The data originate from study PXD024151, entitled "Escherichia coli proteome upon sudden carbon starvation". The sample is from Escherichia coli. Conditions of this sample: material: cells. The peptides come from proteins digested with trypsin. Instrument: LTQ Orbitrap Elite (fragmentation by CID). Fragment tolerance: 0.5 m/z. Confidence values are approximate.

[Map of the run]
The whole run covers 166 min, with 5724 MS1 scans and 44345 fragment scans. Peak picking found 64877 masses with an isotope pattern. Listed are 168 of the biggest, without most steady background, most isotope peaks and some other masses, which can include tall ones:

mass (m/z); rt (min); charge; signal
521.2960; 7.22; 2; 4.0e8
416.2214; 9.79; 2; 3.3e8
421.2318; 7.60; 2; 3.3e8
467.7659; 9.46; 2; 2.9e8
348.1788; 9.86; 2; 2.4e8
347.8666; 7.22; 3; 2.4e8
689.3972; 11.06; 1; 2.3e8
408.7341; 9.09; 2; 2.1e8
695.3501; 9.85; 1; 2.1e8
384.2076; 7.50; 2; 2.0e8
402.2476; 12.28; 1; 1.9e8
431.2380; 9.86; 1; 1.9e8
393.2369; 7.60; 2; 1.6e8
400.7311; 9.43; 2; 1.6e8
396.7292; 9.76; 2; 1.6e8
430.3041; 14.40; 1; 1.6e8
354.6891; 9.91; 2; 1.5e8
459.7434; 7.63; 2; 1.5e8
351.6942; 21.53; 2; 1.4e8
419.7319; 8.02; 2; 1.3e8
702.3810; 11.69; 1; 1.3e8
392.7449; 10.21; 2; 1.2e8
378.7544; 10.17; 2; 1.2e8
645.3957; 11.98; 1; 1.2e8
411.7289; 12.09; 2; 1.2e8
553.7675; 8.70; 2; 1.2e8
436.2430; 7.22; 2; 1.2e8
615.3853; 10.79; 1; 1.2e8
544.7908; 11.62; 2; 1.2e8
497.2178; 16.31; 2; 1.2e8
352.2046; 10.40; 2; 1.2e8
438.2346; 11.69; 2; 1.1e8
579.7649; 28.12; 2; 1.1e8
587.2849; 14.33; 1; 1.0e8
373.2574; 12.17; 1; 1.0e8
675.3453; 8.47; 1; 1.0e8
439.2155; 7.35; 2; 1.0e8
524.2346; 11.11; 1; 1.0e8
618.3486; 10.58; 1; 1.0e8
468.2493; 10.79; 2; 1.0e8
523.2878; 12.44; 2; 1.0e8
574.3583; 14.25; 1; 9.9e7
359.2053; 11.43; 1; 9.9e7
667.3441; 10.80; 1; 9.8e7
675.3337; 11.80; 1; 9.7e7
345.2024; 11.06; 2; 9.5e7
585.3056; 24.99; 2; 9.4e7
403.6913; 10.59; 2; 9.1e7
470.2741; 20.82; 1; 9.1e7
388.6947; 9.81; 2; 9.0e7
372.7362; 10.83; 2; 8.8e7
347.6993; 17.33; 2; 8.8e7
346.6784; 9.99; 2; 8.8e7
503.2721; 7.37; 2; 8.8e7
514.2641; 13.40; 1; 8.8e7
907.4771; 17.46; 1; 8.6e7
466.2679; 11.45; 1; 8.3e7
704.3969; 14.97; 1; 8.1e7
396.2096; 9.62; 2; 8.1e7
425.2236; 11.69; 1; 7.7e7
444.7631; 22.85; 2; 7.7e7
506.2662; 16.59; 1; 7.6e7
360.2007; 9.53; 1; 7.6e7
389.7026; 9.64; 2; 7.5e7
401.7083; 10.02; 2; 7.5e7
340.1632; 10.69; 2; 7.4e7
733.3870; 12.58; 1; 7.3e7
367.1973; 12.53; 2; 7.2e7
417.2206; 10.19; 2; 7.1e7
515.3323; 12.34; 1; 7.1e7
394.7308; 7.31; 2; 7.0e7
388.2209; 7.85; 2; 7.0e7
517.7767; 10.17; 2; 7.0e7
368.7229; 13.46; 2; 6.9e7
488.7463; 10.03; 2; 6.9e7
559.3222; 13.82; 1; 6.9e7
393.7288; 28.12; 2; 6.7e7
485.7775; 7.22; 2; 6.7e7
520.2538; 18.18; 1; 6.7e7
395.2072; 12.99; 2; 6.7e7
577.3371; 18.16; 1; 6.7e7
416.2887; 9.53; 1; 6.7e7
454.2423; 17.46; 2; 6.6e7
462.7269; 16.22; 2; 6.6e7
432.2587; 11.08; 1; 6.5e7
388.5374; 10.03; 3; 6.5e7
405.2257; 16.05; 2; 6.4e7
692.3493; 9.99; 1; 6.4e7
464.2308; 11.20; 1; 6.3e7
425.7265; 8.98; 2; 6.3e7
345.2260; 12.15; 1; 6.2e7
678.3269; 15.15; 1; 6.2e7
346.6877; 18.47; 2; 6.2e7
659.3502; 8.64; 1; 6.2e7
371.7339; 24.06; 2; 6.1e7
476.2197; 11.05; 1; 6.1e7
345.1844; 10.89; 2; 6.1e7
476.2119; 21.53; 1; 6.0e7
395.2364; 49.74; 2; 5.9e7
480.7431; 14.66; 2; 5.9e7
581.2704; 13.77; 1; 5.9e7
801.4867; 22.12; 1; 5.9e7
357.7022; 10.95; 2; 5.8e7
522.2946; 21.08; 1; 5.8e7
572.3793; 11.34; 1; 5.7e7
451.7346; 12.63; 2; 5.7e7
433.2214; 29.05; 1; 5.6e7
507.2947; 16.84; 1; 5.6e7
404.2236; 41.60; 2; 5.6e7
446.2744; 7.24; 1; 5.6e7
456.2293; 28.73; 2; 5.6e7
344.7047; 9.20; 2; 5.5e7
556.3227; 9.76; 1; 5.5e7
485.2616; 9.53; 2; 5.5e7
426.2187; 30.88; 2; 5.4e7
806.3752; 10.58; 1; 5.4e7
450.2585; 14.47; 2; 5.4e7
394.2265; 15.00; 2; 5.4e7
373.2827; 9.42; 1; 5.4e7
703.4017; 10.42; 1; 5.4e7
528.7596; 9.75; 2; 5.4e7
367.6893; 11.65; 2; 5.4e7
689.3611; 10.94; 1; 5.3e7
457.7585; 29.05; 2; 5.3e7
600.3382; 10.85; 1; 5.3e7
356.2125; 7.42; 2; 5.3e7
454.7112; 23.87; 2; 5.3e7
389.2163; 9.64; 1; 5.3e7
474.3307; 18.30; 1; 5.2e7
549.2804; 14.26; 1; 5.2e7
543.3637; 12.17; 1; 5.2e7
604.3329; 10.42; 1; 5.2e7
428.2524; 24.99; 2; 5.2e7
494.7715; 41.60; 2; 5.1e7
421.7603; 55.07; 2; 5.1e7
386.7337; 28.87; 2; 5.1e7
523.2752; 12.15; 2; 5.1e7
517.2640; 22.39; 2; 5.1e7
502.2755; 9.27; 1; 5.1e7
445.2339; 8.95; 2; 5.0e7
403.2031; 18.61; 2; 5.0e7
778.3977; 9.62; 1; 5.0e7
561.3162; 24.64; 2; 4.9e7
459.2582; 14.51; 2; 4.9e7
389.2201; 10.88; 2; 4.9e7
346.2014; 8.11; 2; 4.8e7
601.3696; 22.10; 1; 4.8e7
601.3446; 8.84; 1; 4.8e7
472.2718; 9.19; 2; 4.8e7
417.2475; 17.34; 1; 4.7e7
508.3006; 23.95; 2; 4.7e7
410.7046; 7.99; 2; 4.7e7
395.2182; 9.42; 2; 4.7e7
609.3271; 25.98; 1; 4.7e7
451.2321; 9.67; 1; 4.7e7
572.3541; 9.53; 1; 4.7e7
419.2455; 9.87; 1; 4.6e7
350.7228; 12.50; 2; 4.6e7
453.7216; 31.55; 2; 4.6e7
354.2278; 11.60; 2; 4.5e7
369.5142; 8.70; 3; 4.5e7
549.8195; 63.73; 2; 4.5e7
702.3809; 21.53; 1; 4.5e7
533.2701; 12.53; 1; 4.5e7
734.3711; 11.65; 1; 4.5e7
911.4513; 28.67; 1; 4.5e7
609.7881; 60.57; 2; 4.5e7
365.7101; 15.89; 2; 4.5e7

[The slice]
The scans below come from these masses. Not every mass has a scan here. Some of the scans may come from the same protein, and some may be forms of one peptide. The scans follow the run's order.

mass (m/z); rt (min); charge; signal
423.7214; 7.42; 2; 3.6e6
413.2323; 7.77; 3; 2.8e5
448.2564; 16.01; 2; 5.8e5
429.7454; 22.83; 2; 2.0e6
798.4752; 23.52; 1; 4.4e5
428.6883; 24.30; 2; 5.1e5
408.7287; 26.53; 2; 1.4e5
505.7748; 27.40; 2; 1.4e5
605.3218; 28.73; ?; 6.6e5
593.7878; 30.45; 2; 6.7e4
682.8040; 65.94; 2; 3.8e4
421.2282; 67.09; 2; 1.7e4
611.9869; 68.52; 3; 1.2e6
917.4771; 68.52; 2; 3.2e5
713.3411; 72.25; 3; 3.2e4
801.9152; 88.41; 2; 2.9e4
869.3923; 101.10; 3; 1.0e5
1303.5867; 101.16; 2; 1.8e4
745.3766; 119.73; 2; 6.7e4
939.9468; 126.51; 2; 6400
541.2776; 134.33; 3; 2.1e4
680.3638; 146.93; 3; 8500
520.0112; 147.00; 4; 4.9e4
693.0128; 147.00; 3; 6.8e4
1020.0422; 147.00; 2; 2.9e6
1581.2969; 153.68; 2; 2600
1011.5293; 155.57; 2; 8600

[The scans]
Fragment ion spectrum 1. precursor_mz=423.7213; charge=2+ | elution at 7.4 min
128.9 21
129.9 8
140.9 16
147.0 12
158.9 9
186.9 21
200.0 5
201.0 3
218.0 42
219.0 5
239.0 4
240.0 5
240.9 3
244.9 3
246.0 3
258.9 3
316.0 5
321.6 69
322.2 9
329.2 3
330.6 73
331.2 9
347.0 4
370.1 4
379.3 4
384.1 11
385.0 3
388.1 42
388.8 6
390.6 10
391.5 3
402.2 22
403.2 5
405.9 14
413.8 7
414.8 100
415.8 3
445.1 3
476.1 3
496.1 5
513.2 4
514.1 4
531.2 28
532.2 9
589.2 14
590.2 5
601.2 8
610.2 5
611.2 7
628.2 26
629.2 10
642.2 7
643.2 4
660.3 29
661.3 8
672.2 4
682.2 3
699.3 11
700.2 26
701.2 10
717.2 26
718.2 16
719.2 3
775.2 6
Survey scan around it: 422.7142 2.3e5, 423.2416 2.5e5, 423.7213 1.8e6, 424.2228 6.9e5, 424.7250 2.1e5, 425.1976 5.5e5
Candidates, best first: {"ADEERVK": "near certain"}
Protein: Trigger factor (tig, P0A851)
Assignments: 128.9 = y1-H2O, 147.0 = y1, 158.9 = a2, 186.9 = b2, 246.0 = y2, 316.0 = b3, 321.6 = y5-H2O^2, 330.6 = y5^2, 384.1 = y3-H2O, 385.0 = y3-H2O isotope, 388.1 = y6^2, 402.2 = y3, 403.2 = y3 isotope, 414.8 = precursor-H2O^2, 445.1 = b4, 513.2 = y4-H2O, 531.2 = y4, 532.2 = y4 isotope, 601.2 = b5, 642.2 = y5-H2O, 660.3 = y5, 661.3 = y5 isotope, 672.2 = a6, 682.2 = b6-H2O, 700.2 = b6, 701.2 = b6 isotope, 775.2 = y6

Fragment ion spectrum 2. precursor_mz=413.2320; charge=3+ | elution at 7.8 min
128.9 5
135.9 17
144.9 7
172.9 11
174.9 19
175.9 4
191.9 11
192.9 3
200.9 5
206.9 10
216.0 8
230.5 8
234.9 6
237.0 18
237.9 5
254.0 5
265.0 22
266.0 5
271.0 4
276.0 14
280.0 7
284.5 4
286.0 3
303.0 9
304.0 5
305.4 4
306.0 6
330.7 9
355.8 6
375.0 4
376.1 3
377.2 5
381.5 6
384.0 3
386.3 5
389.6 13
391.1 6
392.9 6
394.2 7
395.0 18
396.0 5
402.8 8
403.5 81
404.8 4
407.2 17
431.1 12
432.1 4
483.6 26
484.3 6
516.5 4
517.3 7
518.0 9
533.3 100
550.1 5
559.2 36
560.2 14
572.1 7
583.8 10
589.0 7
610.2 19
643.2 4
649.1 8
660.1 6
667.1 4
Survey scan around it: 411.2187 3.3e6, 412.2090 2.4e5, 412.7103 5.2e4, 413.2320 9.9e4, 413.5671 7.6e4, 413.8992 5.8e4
Candidates, best first: {"ATVSRPVSHQR": "near certain"}
Protein: DNA helicase II (uvrD, P03018)
Assignments: 172.9 = b2, 174.9 = y1, 303.0 = y2, 389.6 = y10^3, 407.2 = precursor-H2O^3, 483.6 = y8^2, 533.3 = y9^2, 583.8 = y10^2

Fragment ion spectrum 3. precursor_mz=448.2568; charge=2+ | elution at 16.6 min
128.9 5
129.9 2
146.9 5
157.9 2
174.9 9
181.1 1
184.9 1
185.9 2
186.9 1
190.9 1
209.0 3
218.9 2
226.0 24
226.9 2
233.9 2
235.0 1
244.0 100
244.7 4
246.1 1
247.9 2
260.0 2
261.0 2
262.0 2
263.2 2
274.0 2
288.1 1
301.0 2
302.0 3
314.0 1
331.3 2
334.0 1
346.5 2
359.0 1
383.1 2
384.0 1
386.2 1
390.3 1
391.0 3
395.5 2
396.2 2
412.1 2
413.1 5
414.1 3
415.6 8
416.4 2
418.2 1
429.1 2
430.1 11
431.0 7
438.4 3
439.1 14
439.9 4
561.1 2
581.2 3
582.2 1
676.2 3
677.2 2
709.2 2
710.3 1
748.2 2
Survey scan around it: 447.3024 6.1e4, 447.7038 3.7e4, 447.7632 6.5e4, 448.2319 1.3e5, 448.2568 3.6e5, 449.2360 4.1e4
Candidates, best first: {"QGHEIIAK": "long shot", "HPESLLAK as its M+1 isotope": "long shot"}
Different peptides fit this precursor.
Protein: Probable cyclic di-GMP phosphodiesterase PdeI (pdeI, P75800), if the peptide is right
Assignments, taking the likeliest candidate: 439.1 = precursor-H2O^2

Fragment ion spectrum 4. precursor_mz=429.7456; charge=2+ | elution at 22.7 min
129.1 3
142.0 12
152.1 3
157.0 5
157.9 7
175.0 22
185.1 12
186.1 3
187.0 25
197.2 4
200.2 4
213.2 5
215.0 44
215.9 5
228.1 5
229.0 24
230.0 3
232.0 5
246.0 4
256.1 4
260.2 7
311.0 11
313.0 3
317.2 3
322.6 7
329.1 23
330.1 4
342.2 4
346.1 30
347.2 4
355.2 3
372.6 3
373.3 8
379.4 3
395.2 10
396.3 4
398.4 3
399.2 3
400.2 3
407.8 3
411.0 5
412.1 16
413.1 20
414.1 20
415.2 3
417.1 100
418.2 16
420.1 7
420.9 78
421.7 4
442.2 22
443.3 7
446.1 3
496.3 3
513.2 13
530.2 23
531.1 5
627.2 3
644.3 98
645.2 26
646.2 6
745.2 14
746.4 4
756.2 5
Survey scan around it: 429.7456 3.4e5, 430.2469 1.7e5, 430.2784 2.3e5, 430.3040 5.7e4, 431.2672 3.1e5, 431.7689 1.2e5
Candidates, best first: {"ITNLANGR": "near certain"}
Protein: Endolytic peptidoglycan transglycosylase RlpA (rlpA, P10100)
Assignments: 175.0 = y1, 187.0 = a2, 215.0 = b2, 232.0 = y2, 311.0 = b3-H2O, 329.1 = b3, 346.1 = y3, 414.1 = a4, 417.1 = y4, 418.2 = y4 isotope, 420.9 = precursor-H2O^2, 442.2 = b4, 443.3 = b4 isotope, 513.2 = b5, 530.2 = y5, 531.1 = y5 isotope, 644.3 = y6, 645.2 = y6 isotope, 745.2 = y7, 746.4 = y7 isotope

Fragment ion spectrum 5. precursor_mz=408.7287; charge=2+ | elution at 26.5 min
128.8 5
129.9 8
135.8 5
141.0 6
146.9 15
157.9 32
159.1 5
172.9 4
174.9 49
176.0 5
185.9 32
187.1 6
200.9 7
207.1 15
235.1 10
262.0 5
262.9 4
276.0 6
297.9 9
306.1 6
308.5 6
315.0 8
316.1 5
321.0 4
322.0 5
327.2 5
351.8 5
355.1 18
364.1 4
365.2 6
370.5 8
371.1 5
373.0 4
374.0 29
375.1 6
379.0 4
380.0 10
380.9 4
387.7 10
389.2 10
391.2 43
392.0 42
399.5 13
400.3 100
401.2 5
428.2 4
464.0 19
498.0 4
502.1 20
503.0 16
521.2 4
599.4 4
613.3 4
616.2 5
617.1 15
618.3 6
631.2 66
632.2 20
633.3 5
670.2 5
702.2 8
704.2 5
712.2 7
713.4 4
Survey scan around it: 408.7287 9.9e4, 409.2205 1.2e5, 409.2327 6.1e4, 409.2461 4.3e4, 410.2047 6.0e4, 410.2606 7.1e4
Candidates, best first: {"NAELIEK": "near certain"}
Protein: Lipopolysaccharide export system protein LptC (lptC, P0ADW1)
Assignments: 129.9 = y1-NH3, 146.9 = y1, 157.9 = a2, 185.9 = b2, 276.0 = y2, 297.9 = b3-NH3, 315.0 = b3, 371.1 = y3-H2O, 389.2 = y3, 399.5 = precursor-H2O^2, 502.1 = y4, 631.2 = y5, 632.2 = y5 isotope, 670.2 = b6, 702.2 = y6

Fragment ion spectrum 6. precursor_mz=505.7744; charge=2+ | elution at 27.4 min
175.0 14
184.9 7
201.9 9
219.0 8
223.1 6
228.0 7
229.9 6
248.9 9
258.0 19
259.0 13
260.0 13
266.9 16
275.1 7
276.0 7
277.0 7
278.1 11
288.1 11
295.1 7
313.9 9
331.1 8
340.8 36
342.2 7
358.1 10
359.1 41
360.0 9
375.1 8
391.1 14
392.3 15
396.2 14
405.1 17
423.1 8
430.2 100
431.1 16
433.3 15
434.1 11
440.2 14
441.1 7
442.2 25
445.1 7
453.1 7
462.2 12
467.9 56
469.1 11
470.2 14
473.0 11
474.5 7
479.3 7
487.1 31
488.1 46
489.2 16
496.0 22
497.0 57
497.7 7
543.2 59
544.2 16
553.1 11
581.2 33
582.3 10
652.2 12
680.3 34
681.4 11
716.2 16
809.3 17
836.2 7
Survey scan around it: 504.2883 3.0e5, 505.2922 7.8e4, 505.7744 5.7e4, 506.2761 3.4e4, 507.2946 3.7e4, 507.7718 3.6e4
Candidates, best first: {"SNEHIAALR": "near certain"}
Protein: TDP-N-acetylfucosamine:lipid II N-acetylfucosaminyltransferase (wecF, P56258)
Assignments: 175.0 = y1, 184.9 = b2-NH3, 201.9 = b2, 288.1 = y2, 313.9 = b3-NH3, 331.1 = b3, 340.8 = y6^2, 342.2 = y3-NH3, 359.1 = y3, 360.0 = y3 isotope, 405.1 = y7^2, 430.2 = y4, 431.1 = y4 isotope, 453.1 = y8-H2O^2, 462.2 = y8^2, 497.0 = precursor-H2O^2, 543.2 = y5, 544.2 = y5 isotope, 553.1 = a5, 581.2 = b5, 582.3 = b5 isotope, 652.2 = b6, 680.3 = y6, 681.4 = y6 isotope, 809.3 = y7, 836.2 = b8

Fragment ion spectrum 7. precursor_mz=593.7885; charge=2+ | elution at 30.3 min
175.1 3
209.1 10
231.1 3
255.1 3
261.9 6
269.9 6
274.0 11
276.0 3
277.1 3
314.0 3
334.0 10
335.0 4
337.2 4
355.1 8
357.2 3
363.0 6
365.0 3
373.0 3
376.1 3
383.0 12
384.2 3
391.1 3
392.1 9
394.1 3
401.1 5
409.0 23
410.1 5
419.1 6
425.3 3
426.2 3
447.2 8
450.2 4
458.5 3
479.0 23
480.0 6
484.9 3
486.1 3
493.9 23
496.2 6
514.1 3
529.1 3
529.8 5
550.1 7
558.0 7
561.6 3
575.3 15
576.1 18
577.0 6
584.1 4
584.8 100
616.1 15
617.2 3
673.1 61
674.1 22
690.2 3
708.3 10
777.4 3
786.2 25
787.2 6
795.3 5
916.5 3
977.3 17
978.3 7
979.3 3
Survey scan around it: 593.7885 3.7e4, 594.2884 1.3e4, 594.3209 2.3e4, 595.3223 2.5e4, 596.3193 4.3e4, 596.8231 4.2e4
Candidates, best first: {"EASLLGHSGC[Carbamidomethyl]R": "near certain"}
Protein: Uncharacterized chaperone protein YegD (yegD, P36928)
Assignments: 175.1 = y1, 269.9 = b3-H2O, 373.0 = a4, 383.0 = b4-H2O, 384.2 = b4-H2O isotope, 392.1 = y3, 401.1 = b4, 479.0 = y4, 480.0 = y4 isotope, 493.9 = y9^2, 496.2 = b5-H2O, 514.1 = b5, 529.1 = y10^2, 584.8 = precursor-H2O^2, 616.1 = y5, 617.2 = y5 isotope, 673.1 = y6, 674.1 = y6 isotope, 690.2 = b7-H2O, 708.3 = b7, 786.2 = y7, 787.2 = y7 isotope, 795.3 = b8

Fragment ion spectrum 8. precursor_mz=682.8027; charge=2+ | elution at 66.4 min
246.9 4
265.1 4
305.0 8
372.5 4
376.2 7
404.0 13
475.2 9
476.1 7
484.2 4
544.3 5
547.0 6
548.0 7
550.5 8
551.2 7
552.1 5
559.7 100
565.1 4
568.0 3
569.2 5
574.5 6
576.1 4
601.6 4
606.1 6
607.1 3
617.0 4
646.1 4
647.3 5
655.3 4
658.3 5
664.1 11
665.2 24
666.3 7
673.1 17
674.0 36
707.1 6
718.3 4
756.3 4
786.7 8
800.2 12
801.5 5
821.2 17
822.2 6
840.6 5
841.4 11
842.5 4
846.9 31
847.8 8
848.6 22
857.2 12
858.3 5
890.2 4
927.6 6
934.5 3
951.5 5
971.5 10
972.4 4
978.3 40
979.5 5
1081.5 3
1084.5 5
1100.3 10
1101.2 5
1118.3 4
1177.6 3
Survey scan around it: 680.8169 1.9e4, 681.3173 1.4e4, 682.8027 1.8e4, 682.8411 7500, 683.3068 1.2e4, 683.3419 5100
Candidates, best first: {"MDPSLNTMANDR": "near certain"}
Protein: TDP-N-acetylfucosamine:lipid II N-acetylfucosaminyltransferase (wecF, P56258)
Assignments: 246.9 = b2, 404.0 = y3, 475.2 = y4, 544.3 = b5, 559.7 = y10^2, 606.1 = y5, 658.3 = b6, 674.0 = precursor-H2O^2, 707.1 = y6, 821.2 = y7, 822.2 = y7 isotope, 890.2 = b8, 1100.3 = y10-H2O, 1101.2 = y10-H2O isotope, 1118.3 = y10

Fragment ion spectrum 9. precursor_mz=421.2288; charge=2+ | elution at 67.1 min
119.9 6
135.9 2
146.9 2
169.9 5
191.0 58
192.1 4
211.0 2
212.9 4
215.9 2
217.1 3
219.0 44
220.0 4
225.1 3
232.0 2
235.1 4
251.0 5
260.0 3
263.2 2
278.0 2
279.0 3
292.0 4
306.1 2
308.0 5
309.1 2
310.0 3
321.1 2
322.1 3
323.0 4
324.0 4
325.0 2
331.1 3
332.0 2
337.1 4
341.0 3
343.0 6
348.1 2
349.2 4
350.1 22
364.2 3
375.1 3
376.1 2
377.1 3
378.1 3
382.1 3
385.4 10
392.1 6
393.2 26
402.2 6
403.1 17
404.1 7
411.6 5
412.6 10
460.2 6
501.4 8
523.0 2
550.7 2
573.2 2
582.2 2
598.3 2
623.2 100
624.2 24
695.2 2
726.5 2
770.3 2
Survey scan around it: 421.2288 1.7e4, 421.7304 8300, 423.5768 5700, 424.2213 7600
Candidates, best first: {"AFYEALK": "near certain"}
Protein: Uncharacterized protein YdjY (ydjY, P76220)
Assignments: 119.9 = imm(F), 135.9 = imm(Y), 146.9 = y1, 191.0 = a2, 219.0 = b2, 260.0 = y2, 331.1 = y3, 364.2 = b3-H2O, 382.1 = b3, 385.4 = y6^2, 460.2 = y4, 582.2 = b5, 623.2 = y5, 624.2 = y5 isotope, 695.2 = b6, 770.3 = y6

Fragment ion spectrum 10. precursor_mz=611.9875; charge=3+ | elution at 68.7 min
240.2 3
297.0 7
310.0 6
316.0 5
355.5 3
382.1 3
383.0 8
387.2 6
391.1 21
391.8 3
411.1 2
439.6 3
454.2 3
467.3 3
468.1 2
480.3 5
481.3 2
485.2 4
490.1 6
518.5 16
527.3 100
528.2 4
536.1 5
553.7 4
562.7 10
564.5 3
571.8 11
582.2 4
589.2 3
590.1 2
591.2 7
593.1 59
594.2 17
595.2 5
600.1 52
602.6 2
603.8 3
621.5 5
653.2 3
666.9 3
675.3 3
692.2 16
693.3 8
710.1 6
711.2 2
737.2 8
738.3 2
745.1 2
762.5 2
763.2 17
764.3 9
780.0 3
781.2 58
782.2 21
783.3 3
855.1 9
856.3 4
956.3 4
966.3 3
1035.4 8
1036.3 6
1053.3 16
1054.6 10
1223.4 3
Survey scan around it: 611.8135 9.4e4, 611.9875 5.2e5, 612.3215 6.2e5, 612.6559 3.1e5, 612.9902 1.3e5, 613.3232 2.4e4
Candidates, best first: {"EKINPAGAPTYVPGEYK": "near certain"}
Protein: Trigger factor (tig, P0A851)
Assignments: 297.0 = y5^2, 310.0 = y2, 355.5 = b7^2, 391.1 = b8^2, 439.6 = b9^2, 485.2 = b4, 490.1 = b10^2, 527.3 = y9^2, 562.7 = y10^2 or b11-H2O^2, 571.8 = b11^2, 582.2 = b5, 591.2 = y11^2, 593.1 = y5, 594.2 = y5 isotope, 653.2 = b6, 692.2 = y6, 693.3 = y6 isotope, 710.1 = b7, 711.2 = b7 isotope, 763.2 = b8-H2O or b15^2, 781.2 = b8, 782.2 = b8 isotope, 855.1 = y7, 856.3 = y7 isotope, 956.3 = y8, 1035.4 = y9-H2O, 1053.3 = y9

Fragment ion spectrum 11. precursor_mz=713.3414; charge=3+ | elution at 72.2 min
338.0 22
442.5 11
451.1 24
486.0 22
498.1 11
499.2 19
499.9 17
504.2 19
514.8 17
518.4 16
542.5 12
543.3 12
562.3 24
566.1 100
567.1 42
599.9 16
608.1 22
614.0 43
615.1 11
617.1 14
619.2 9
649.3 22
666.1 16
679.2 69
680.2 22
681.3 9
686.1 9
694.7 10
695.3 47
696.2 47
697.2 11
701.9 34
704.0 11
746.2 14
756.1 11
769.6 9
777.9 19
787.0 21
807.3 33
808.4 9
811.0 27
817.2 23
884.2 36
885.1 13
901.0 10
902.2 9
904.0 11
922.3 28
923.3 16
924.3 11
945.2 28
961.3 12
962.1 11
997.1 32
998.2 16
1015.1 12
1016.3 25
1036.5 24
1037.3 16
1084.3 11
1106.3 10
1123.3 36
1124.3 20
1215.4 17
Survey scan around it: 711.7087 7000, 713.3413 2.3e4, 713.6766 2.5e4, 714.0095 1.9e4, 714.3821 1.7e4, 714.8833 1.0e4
Candidates, best first: {"ESDGEKQQLSNDQIDLYR": "near certain"}
Protein: Uncharacterized protein YjaH (yjaH, P32681)
Assignments: 338.0 = y2, 451.1 = y3, 499.2 = b9-H2O^2, 562.3 = y9^2, 566.1 = y4, 567.1 = y4 isotope, 666.1 = b12^2, 679.2 = y5, 680.2 = y5 isotope, 746.2 = a7, 756.1 = b7-H2O, 787.0 = b14^2, 807.3 = y6, 808.4 = y6 isotope, 811.0 = y13^2, 884.2 = b8-H2O, 885.1 = b8-H2O isotope, 901.0 = b16^2, 904.0 = y15^2, 922.3 = y7, 923.3 = y7 isotope, 961.3 = y16^2, 1036.5 = y8, 1037.3 = y8 isotope, 1123.3 = y9, 1124.3 = y9 isotope

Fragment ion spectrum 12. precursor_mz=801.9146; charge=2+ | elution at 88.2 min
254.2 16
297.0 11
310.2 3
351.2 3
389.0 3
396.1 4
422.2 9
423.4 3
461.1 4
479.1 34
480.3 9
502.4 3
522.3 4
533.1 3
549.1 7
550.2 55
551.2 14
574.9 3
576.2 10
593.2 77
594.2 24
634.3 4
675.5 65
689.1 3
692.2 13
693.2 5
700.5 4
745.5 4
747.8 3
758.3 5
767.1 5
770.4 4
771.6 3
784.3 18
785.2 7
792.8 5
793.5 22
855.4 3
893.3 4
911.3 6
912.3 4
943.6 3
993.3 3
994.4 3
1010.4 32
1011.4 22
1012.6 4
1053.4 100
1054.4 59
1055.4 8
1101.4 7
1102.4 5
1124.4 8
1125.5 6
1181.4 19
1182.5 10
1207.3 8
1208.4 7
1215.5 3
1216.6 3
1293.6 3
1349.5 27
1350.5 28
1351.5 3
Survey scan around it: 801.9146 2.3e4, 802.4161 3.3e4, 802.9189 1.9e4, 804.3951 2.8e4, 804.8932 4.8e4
Against scan 10, this peptide measures about 231.13 Da lighter. The peaks in common include that scan's y2, y5, y6, y7 and y9. Moved by the same mass: that scan's b4 to 254.2 (b2 here), b5 to 351.2 (b3 here), b6 to 422.2 (b4 here), b7 to 479.1 (b5 here), b8 to 550.2 (b6 here).
Candidates, best first: {"[Delta:H(2)C(2)]-INPAGAPTYVPGEYK": "likely"}
Protein: Trigger factor (tig, P0A851), if the peptide is right
Assignments: 254.2 = b2, 310.2 = y2, 351.2 = b3, 422.2 = b4, 423.4 = b4 isotope, 461.1 = b5-H2O, 479.1 = b5, 480.3 = b5 isotope, 522.3 = a6, 533.1 = b6-NH3, 550.2 = b6, 551.2 = b6 isotope, 576.2 = y5-NH3, 593.2 = y5, 594.2 = y5 isotope, 675.5 = y13^2, 692.2 = y6, 693.2 = y6 isotope, 792.8 = precursor-H2O^2, 855.4 = y7, 893.3 = b9-H2O, 911.3 = b9, 912.3 = b9 isotope, 993.3 = b10-NH3, 1010.4 = b10, 1011.4 = b10 isotope, 1053.4 = y9, 1054.4 = y9 isotope, 1124.4 = y10, 1125.5 = y10 isotope, 1181.4 = y11, 1182.5 = y11 isotope, 1293.6 = b13, 1349.5 = y13, 1350.5 = y13 isotope

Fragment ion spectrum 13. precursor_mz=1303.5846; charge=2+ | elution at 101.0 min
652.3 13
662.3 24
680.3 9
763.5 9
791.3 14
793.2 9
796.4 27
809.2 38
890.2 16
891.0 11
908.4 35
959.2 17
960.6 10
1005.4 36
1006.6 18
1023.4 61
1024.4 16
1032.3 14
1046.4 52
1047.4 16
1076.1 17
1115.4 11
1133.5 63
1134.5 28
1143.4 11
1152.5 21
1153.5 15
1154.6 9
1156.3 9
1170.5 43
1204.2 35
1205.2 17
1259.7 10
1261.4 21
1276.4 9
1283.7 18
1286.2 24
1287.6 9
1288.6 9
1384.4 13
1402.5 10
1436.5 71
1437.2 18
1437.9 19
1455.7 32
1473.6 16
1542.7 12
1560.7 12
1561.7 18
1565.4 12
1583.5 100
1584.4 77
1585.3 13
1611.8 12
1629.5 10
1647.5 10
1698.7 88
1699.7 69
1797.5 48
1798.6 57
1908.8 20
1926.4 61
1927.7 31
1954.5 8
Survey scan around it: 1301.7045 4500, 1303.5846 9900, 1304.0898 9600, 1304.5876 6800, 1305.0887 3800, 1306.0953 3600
Candidates, best first: {"EVQVSHEVDFMTASSYGSGMSTTR": "near certain"}
Protein: Hypoxanthine phosphoribosyltransferase (hpt, P0A9M2)
Assignments: 652.3 = y6, 662.3 = b6-H2O, 680.3 = b6, 791.3 = b7-H2O, 796.4 = y8, 809.2 = b7, 908.4 = b8, 959.2 = y9, 1005.4 = b9-H2O, 1006.6 = b9-H2O isotope, 1023.4 = b9, 1024.4 = b9 isotope, 1046.4 = y10, 1047.4 = y10 isotope, 1076.1 = y20^2, 1115.4 = y11-H2O or b21^2, 1133.5 = y11, 1134.5 = y11 isotope, 1152.5 = b10-H2O, 1170.5 = b10, 1204.2 = y12, 1205.2 = y12 isotope, 1283.7 = b11-H2O, 1287.6 = y13-H2O, 1288.6 = y13-H2O isotope, 1384.4 = b12-H2O, 1402.5 = b12, 1436.5 = y14, 1455.7 = b13-H2O, 1473.6 = b13, 1542.7 = b14-H2O, 1560.7 = b14, 1583.5 = y15, 1584.4 = y15 isotope, 1647.5 = b15, 1698.7 = y16, 1699.7 = y16 isotope, 1797.5 = y17, 1798.6 = y17 isotope, 1908.8 = y18-H2O, 1926.4 = y18

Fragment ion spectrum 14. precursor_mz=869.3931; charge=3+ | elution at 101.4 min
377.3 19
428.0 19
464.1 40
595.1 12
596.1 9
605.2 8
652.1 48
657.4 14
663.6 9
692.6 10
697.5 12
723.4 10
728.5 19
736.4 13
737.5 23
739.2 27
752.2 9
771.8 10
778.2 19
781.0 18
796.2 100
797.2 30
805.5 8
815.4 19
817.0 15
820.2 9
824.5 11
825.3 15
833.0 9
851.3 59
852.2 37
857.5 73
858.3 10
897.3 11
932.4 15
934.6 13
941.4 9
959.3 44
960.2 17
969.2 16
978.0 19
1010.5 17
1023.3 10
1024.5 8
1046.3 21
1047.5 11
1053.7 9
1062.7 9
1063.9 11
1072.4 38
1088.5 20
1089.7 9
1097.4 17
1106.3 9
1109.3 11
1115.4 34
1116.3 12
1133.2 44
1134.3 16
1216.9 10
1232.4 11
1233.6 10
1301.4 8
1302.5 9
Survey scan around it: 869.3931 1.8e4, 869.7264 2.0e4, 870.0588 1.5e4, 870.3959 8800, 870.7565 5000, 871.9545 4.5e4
Same neutral mass as scan 13, at another charge and at about the same time. Recurring here: that scan's y6, y8, y9, y10 and y11.
Candidates, best first: {"EVQVSHEVDFMTASSYGSGMSTTR": "near certain"}
Protein: Hypoxanthine phosphoribosyltransferase (hpt, P0A9M2)
Assignments: 464.1 = y4, 595.1 = y5, 652.1 = y6, 692.6 = b12-H2O^2, 737.5 = b13^2, 739.2 = y7, 771.8 = b14-H2O^2, 778.2 = y8-H2O, 781.0 = b14^2, 796.2 = y8, 797.2 = y8 isotope, 815.4 = b15-H2O^2, 824.5 = b15^2, 934.6 = b17^2, 959.3 = y9, 960.2 = y9 isotope, 978.0 = b18^2, 1023.3 = b9 or y19-H2O^2, 1046.3 = y10, 1072.4 = b20^2, 1106.3 = b21-H2O^2, 1115.4 = b21^2, 1133.2 = y11, 1134.3 = y11 isotope, 1216.9 = b23^2, 1301.4 = b11

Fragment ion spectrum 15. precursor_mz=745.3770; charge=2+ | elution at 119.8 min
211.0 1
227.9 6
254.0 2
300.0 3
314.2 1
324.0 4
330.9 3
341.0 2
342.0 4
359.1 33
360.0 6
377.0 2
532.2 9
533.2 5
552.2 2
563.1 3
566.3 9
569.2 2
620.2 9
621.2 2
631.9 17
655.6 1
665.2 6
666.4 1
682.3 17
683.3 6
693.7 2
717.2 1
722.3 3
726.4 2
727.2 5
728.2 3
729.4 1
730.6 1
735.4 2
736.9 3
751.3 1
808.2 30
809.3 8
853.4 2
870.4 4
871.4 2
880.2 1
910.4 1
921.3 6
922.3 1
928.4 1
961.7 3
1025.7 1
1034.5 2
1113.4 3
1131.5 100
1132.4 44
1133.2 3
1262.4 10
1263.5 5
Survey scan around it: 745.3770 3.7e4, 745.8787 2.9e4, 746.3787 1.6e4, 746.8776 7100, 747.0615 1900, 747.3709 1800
Candidates, best first: {"NLMPLLGMGGETEK": "near certain"}
Protein: Uncharacterized chaperone protein YegD (yegD, P36928)
Assignments: 227.9 = b2, 330.9 = a3, 341.0 = b3-H2O, 342.0 = b3-NH3, 359.1 = b3, 377.0 = y3, 552.2 = b5-NH3, 563.1 = y5, 566.3 = y11^2, 569.2 = b5, 620.2 = y6, 621.2 = y6 isotope, 631.9 = y12^2, 665.2 = b6-NH3, 666.4 = b6-NH3 isotope, 682.3 = b6, 683.3 = b6 isotope, 722.3 = b7-NH3, 808.2 = y8, 809.3 = y8 isotope, 853.4 = b8-NH3, 870.4 = b8, 871.4 = b8 isotope, 921.3 = y9, 922.3 = y9 isotope, 1113.4 = b11, 1131.5 = y11, 1132.4 = y11 isotope, 1262.4 = y12, 1263.5 = y12 isotope

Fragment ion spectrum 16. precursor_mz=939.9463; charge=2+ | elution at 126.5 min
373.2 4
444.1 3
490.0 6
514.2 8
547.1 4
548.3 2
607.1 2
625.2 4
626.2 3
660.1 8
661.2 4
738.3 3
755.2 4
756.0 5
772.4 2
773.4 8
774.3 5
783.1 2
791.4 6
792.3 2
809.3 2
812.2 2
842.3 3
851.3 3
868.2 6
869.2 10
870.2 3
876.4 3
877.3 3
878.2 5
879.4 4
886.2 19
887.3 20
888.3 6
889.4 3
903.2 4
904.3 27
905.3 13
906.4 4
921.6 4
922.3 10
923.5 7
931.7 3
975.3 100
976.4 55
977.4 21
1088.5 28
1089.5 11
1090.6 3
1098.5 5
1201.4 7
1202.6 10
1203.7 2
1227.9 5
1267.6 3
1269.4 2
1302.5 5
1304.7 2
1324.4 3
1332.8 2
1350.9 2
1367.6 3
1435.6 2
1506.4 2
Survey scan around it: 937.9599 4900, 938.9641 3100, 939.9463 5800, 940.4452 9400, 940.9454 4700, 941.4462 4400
Candidates, best first: {"MENDSTLLPSMLCAPTR": "near certain"}
Protein: Uncharacterized chaperone protein YegD (yegD, P36928)
Assignments: 373.2 = y3, 444.1 = y4, 490.0 = b4, 547.1 = y5, 660.1 = b6-H2O or y6, 878.2 = y8, 886.2 = b8-H2O, 887.3 = b8-NH3, 888.3 = b8-NH3 isotope, 904.3 = b8, 905.3 = b8 isotope, 975.3 = y9, 976.4 = y9 isotope, 1088.5 = y10 or b10, 1302.5 = y12, 1435.6 = b13

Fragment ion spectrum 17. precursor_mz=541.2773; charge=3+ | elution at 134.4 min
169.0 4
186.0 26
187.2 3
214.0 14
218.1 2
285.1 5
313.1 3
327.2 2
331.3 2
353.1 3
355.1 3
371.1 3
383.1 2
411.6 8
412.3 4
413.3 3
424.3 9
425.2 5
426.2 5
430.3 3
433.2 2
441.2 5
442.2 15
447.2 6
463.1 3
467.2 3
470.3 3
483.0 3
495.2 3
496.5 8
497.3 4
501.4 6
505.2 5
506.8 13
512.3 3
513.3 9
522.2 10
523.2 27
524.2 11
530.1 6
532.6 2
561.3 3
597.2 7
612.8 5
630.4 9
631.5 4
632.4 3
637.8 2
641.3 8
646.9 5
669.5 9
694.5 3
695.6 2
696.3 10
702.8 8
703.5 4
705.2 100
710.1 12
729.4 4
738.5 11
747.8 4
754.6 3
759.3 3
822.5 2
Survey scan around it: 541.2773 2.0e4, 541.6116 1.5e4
Candidates, best first: {"NVALEEQAVEAVLAK with a calcium ion in place of two protons (+37.947 Da) (unlocalised)": "very likely"}
Protein: Trigger factor (tig, P0A851)
Assignments: 186.0 = a2, 214.0 = b2, 218.1 = y2, 285.1 = b3, 331.3 = y3, 411.6 = b7^2, 430.3 = y4, 501.4 = y5, 630.4 = y6, 631.5 = y6 isotope, 669.5 = y12^2, 705.2 = y13^2, 738.5 = b14^2, 754.6 = y14^2

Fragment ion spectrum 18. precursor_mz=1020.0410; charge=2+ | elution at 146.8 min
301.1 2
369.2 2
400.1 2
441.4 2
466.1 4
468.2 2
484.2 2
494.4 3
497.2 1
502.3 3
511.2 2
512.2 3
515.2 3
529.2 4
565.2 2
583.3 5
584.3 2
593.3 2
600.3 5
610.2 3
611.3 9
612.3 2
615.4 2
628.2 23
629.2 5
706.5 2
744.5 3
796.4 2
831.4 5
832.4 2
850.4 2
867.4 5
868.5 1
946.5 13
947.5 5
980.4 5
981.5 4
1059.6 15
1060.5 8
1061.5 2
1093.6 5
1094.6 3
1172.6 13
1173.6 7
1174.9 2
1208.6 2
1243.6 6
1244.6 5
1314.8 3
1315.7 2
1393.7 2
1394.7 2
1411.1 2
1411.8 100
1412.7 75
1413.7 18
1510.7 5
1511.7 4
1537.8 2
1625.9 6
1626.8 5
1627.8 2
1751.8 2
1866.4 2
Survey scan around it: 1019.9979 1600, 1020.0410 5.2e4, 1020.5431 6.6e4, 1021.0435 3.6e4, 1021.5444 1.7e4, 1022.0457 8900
Candidates, best first: {"ANDIDVPAALIDSEIDVLR": "near certain"}
Protein: Trigger factor (tig, P0A851)
Assignments: 301.1 = b3, 502.3 = y4, 511.2 = b5-H2O, 512.2 = b5-NH3, 529.2 = b5, 600.3 = a6, 610.2 = b6-H2O, 611.3 = b6-NH3, 612.3 = b6-NH3 isotope, 615.4 = y5, 628.2 = b6, 629.2 = b6 isotope, 744.5 = y6, 796.4 = b8, 831.4 = y7, 832.4 = y7 isotope, 867.4 = b9, 868.5 = b9 isotope, 946.5 = y8, 947.5 = y8 isotope, 980.4 = b10, 981.5 = b10 isotope, 1059.6 = y9, 1060.5 = y9 isotope, 1093.6 = b11, 1094.6 = b11 isotope, 1172.6 = y10, 1173.6 = y10 isotope, 1208.6 = b12, 1243.6 = y11, 1244.6 = y11 isotope, 1314.8 = y12, 1315.7 = y12 isotope, 1393.7 = y13-H2O, 1411.8 = y13, 1412.7 = y13 isotope, 1510.7 = y14, 1511.7 = y14 isotope, 1537.8 = b15, 1625.9 = y15, 1626.8 = y15 isotope, 1751.8 = b17

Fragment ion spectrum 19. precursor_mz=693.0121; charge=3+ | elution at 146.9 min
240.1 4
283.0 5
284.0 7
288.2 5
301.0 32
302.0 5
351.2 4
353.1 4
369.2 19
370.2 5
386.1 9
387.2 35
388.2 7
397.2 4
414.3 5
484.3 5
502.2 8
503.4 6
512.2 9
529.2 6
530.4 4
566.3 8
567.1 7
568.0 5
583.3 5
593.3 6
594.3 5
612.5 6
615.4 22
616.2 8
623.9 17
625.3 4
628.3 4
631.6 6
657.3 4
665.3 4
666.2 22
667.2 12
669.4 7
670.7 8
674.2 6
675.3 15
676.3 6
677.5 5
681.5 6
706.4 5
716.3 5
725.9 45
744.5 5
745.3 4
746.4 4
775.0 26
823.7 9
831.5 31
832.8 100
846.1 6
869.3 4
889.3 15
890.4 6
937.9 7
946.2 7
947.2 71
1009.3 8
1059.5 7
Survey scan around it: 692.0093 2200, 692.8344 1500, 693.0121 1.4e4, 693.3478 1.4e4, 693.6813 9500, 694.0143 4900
Relative to scan 18, this peptide measures about 37.95 Da heavier. Recurring here: that scan's b3, y4, y5, y6, y7 and y9. Shifted by that mass: scan 18's b6 to 666.2.
Candidates, best first: {"ANDIDVPAALIDSEIDVLR plus a calcium ion in place of two protons (+37.947 Da), site not determined": "very likely"}
Protein: Trigger factor (tig, P0A851)
Assignments: 288.2 = y2, 301.0 = b3, 369.2 = y3-H2O, 386.1 = a4, 387.2 = y3, 388.2 = y3 isotope, 502.2 = y4, 566.3 = b11^2, 615.4 = y5, 616.2 = y5 isotope, 623.9 = b12^2, 666.2 = b6, 706.4 = y13^2, 744.5 = y6, 823.7 = y15-NH3^2 or y15-H2O^2, 831.5 = y7, 832.8 = y15^2, 889.3 = y16^2, 1059.5 = y9

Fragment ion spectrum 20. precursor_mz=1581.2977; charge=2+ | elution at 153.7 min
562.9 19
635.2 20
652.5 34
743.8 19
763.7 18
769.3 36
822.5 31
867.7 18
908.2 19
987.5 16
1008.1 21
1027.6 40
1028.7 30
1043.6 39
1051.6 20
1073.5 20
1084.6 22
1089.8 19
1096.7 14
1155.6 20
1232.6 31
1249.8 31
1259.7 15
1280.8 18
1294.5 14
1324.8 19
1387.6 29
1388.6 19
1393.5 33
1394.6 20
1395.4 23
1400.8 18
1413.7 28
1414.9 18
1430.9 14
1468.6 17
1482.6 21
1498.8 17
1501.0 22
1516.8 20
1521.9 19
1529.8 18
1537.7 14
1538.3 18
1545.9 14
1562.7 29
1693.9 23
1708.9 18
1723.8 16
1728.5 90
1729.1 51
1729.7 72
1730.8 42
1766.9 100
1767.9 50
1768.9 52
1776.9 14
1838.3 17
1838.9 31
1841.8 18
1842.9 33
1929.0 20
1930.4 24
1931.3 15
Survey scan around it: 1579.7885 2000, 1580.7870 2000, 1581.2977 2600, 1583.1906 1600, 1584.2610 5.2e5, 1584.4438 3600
Candidates, best first: {"EVNVPVEFIGFSIPDEFVVGYGIDYAQR as its M+2 isotope": "likely"}
Protein: Hypoxanthine phosphoribosyltransferase (hpt, P0A9M2), if the peptide is right
Assignments: 652.5 = y5, 822.5 = y7, 1027.6 = b9, 1028.7 = b9 isotope, 1084.6 = b10, 1387.6 = y12, 1388.6 = y12 isotope, 1413.7 = b13-H2O, 1414.9 = b13-NH3, 1498.8 = y13-H2O, 1516.8 = y13, 1729.1 = y15, 1841.8 = y16, 1929.0 = y17

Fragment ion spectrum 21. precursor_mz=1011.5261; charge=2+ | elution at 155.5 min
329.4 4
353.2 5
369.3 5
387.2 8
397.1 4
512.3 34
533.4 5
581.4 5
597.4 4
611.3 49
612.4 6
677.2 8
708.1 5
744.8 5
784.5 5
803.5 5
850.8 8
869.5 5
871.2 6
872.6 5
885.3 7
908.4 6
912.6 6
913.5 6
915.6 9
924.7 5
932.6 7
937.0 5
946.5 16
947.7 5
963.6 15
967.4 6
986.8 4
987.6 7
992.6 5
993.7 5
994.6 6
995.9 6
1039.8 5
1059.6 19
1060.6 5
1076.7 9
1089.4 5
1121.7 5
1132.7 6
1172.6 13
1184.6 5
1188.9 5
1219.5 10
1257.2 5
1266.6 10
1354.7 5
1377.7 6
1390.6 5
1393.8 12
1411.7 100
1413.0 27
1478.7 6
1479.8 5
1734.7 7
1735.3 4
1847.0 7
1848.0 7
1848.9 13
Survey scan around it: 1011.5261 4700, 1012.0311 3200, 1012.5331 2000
Relative to scan 18, this peptide measures about 17.03 Da lighter. Shared peaks include that scan's y8, y9, y10 and y13. Moved by the same mass: that scan's b5 to 512.3, b6 to 611.3, b10 to 963.6, b11 to 1076.7.
Candidates, best first: {"AN[Ammonia-loss]DIDVPAALIDSEIDVLR": "likely"}
Protein: Trigger factor (tig, P0A851), if the peptide is right
Assignments: 387.2 = y3, 397.1 = b4, 512.3 = b5, 597.4 = y5-H2O, 611.3 = b6, 612.4 = b6 isotope, 946.5 = y8, 963.6 = b10, 1059.6 = y9, 1060.6 = y9 isotope, 1076.7 = b11, 1172.6 = y10, 1390.6 = b14-NH3, 1393.8 = y13-H2O, 1411.7 = y13

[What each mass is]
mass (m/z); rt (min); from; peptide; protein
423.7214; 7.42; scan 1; ADEERVK; tig
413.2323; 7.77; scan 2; ATVSRPVSHQR; uvrD
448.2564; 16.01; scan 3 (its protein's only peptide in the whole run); QGHEIIAK (only a guess); pdeI, if the peptide is right (rests on one peptide)
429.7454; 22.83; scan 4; ITNLANGR; rlpA
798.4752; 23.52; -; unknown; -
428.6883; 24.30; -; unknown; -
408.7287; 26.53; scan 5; NAELIEK; lptC
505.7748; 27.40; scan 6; SNEHIAALR; wecF
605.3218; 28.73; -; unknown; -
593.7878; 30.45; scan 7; EASLLGHSGC[Carbamidomethyl]R; yegD
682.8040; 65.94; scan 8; MDPSLNTMANDR; wecF
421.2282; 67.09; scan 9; AFYEALK; ydjY
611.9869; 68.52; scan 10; EKINPAGAPTYVPGEYK; tig
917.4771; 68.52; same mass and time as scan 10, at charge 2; EKINPAGAPTYVPGEYK; tig
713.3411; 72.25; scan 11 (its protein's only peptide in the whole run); ESDGEKQQLSNDQIDLYR; yjaH (rests on one peptide)
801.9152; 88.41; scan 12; [Delta:H(2)C(2)]-INPAGAPTYVPGEYK (uncertain); tig, if the peptide is right
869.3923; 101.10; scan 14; EVQVSHEVDFMTASSYGSGMSTTR; hpt
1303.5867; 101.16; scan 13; EVQVSHEVDFMTASSYGSGMSTTR; hpt
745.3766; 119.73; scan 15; NLMPLLGMGGETEK; yegD
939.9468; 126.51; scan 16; MENDSTLLPSMLCAPTR; yegD
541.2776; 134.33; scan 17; NVALEEQAVEAVLAK with a calcium ion in place of two protons (+37.947 Da) (unlocalised); tig
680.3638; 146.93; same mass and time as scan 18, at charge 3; ANDIDVPAALIDSEIDVLR; tig
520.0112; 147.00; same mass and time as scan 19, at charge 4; ANDIDVPAALIDSEIDVLR plus a calcium ion in place of two protons (+37.947 Da), site not determined; tig
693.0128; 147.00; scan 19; ANDIDVPAALIDSEIDVLR and a calcium ion in place of two protons (+37.947 Da), position not fixed by the fragments; tig
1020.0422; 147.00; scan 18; ANDIDVPAALIDSEIDVLR; tig
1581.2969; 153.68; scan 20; EVNVPVEFIGFSIPDEFVVGYGIDYAQR as its M+2 isotope (uncertain); hpt, if the peptide is right
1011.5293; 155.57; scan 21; AN[Ammonia-loss]DIDVPAALIDSEIDVLR (uncertain); tig, if the peptide is right

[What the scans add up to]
- Scans 1, 10, 17, 18 and 19: 4 peptides of Trigger factor (tig, P0A851). These scans cover residues 82-98, 297-315, 362-368 and 400-414 of its 432 residues. Scans 12 and 21 may belong here too.
- Scans 6 and 8: 2 peptides of TDP-N-acetylfucosamine:lipid II N-acetylfucosaminyltransferase (wecF, P56258). These scans cover residues 167-178 and 195-203 of its 359 residues.
- Scans 7, 15 and 16: 3 peptides of Uncharacterized chaperone protein YegD (yegD, P36928). These scans cover residues 27-43, 239-249 and 263-276 of its 450 residues.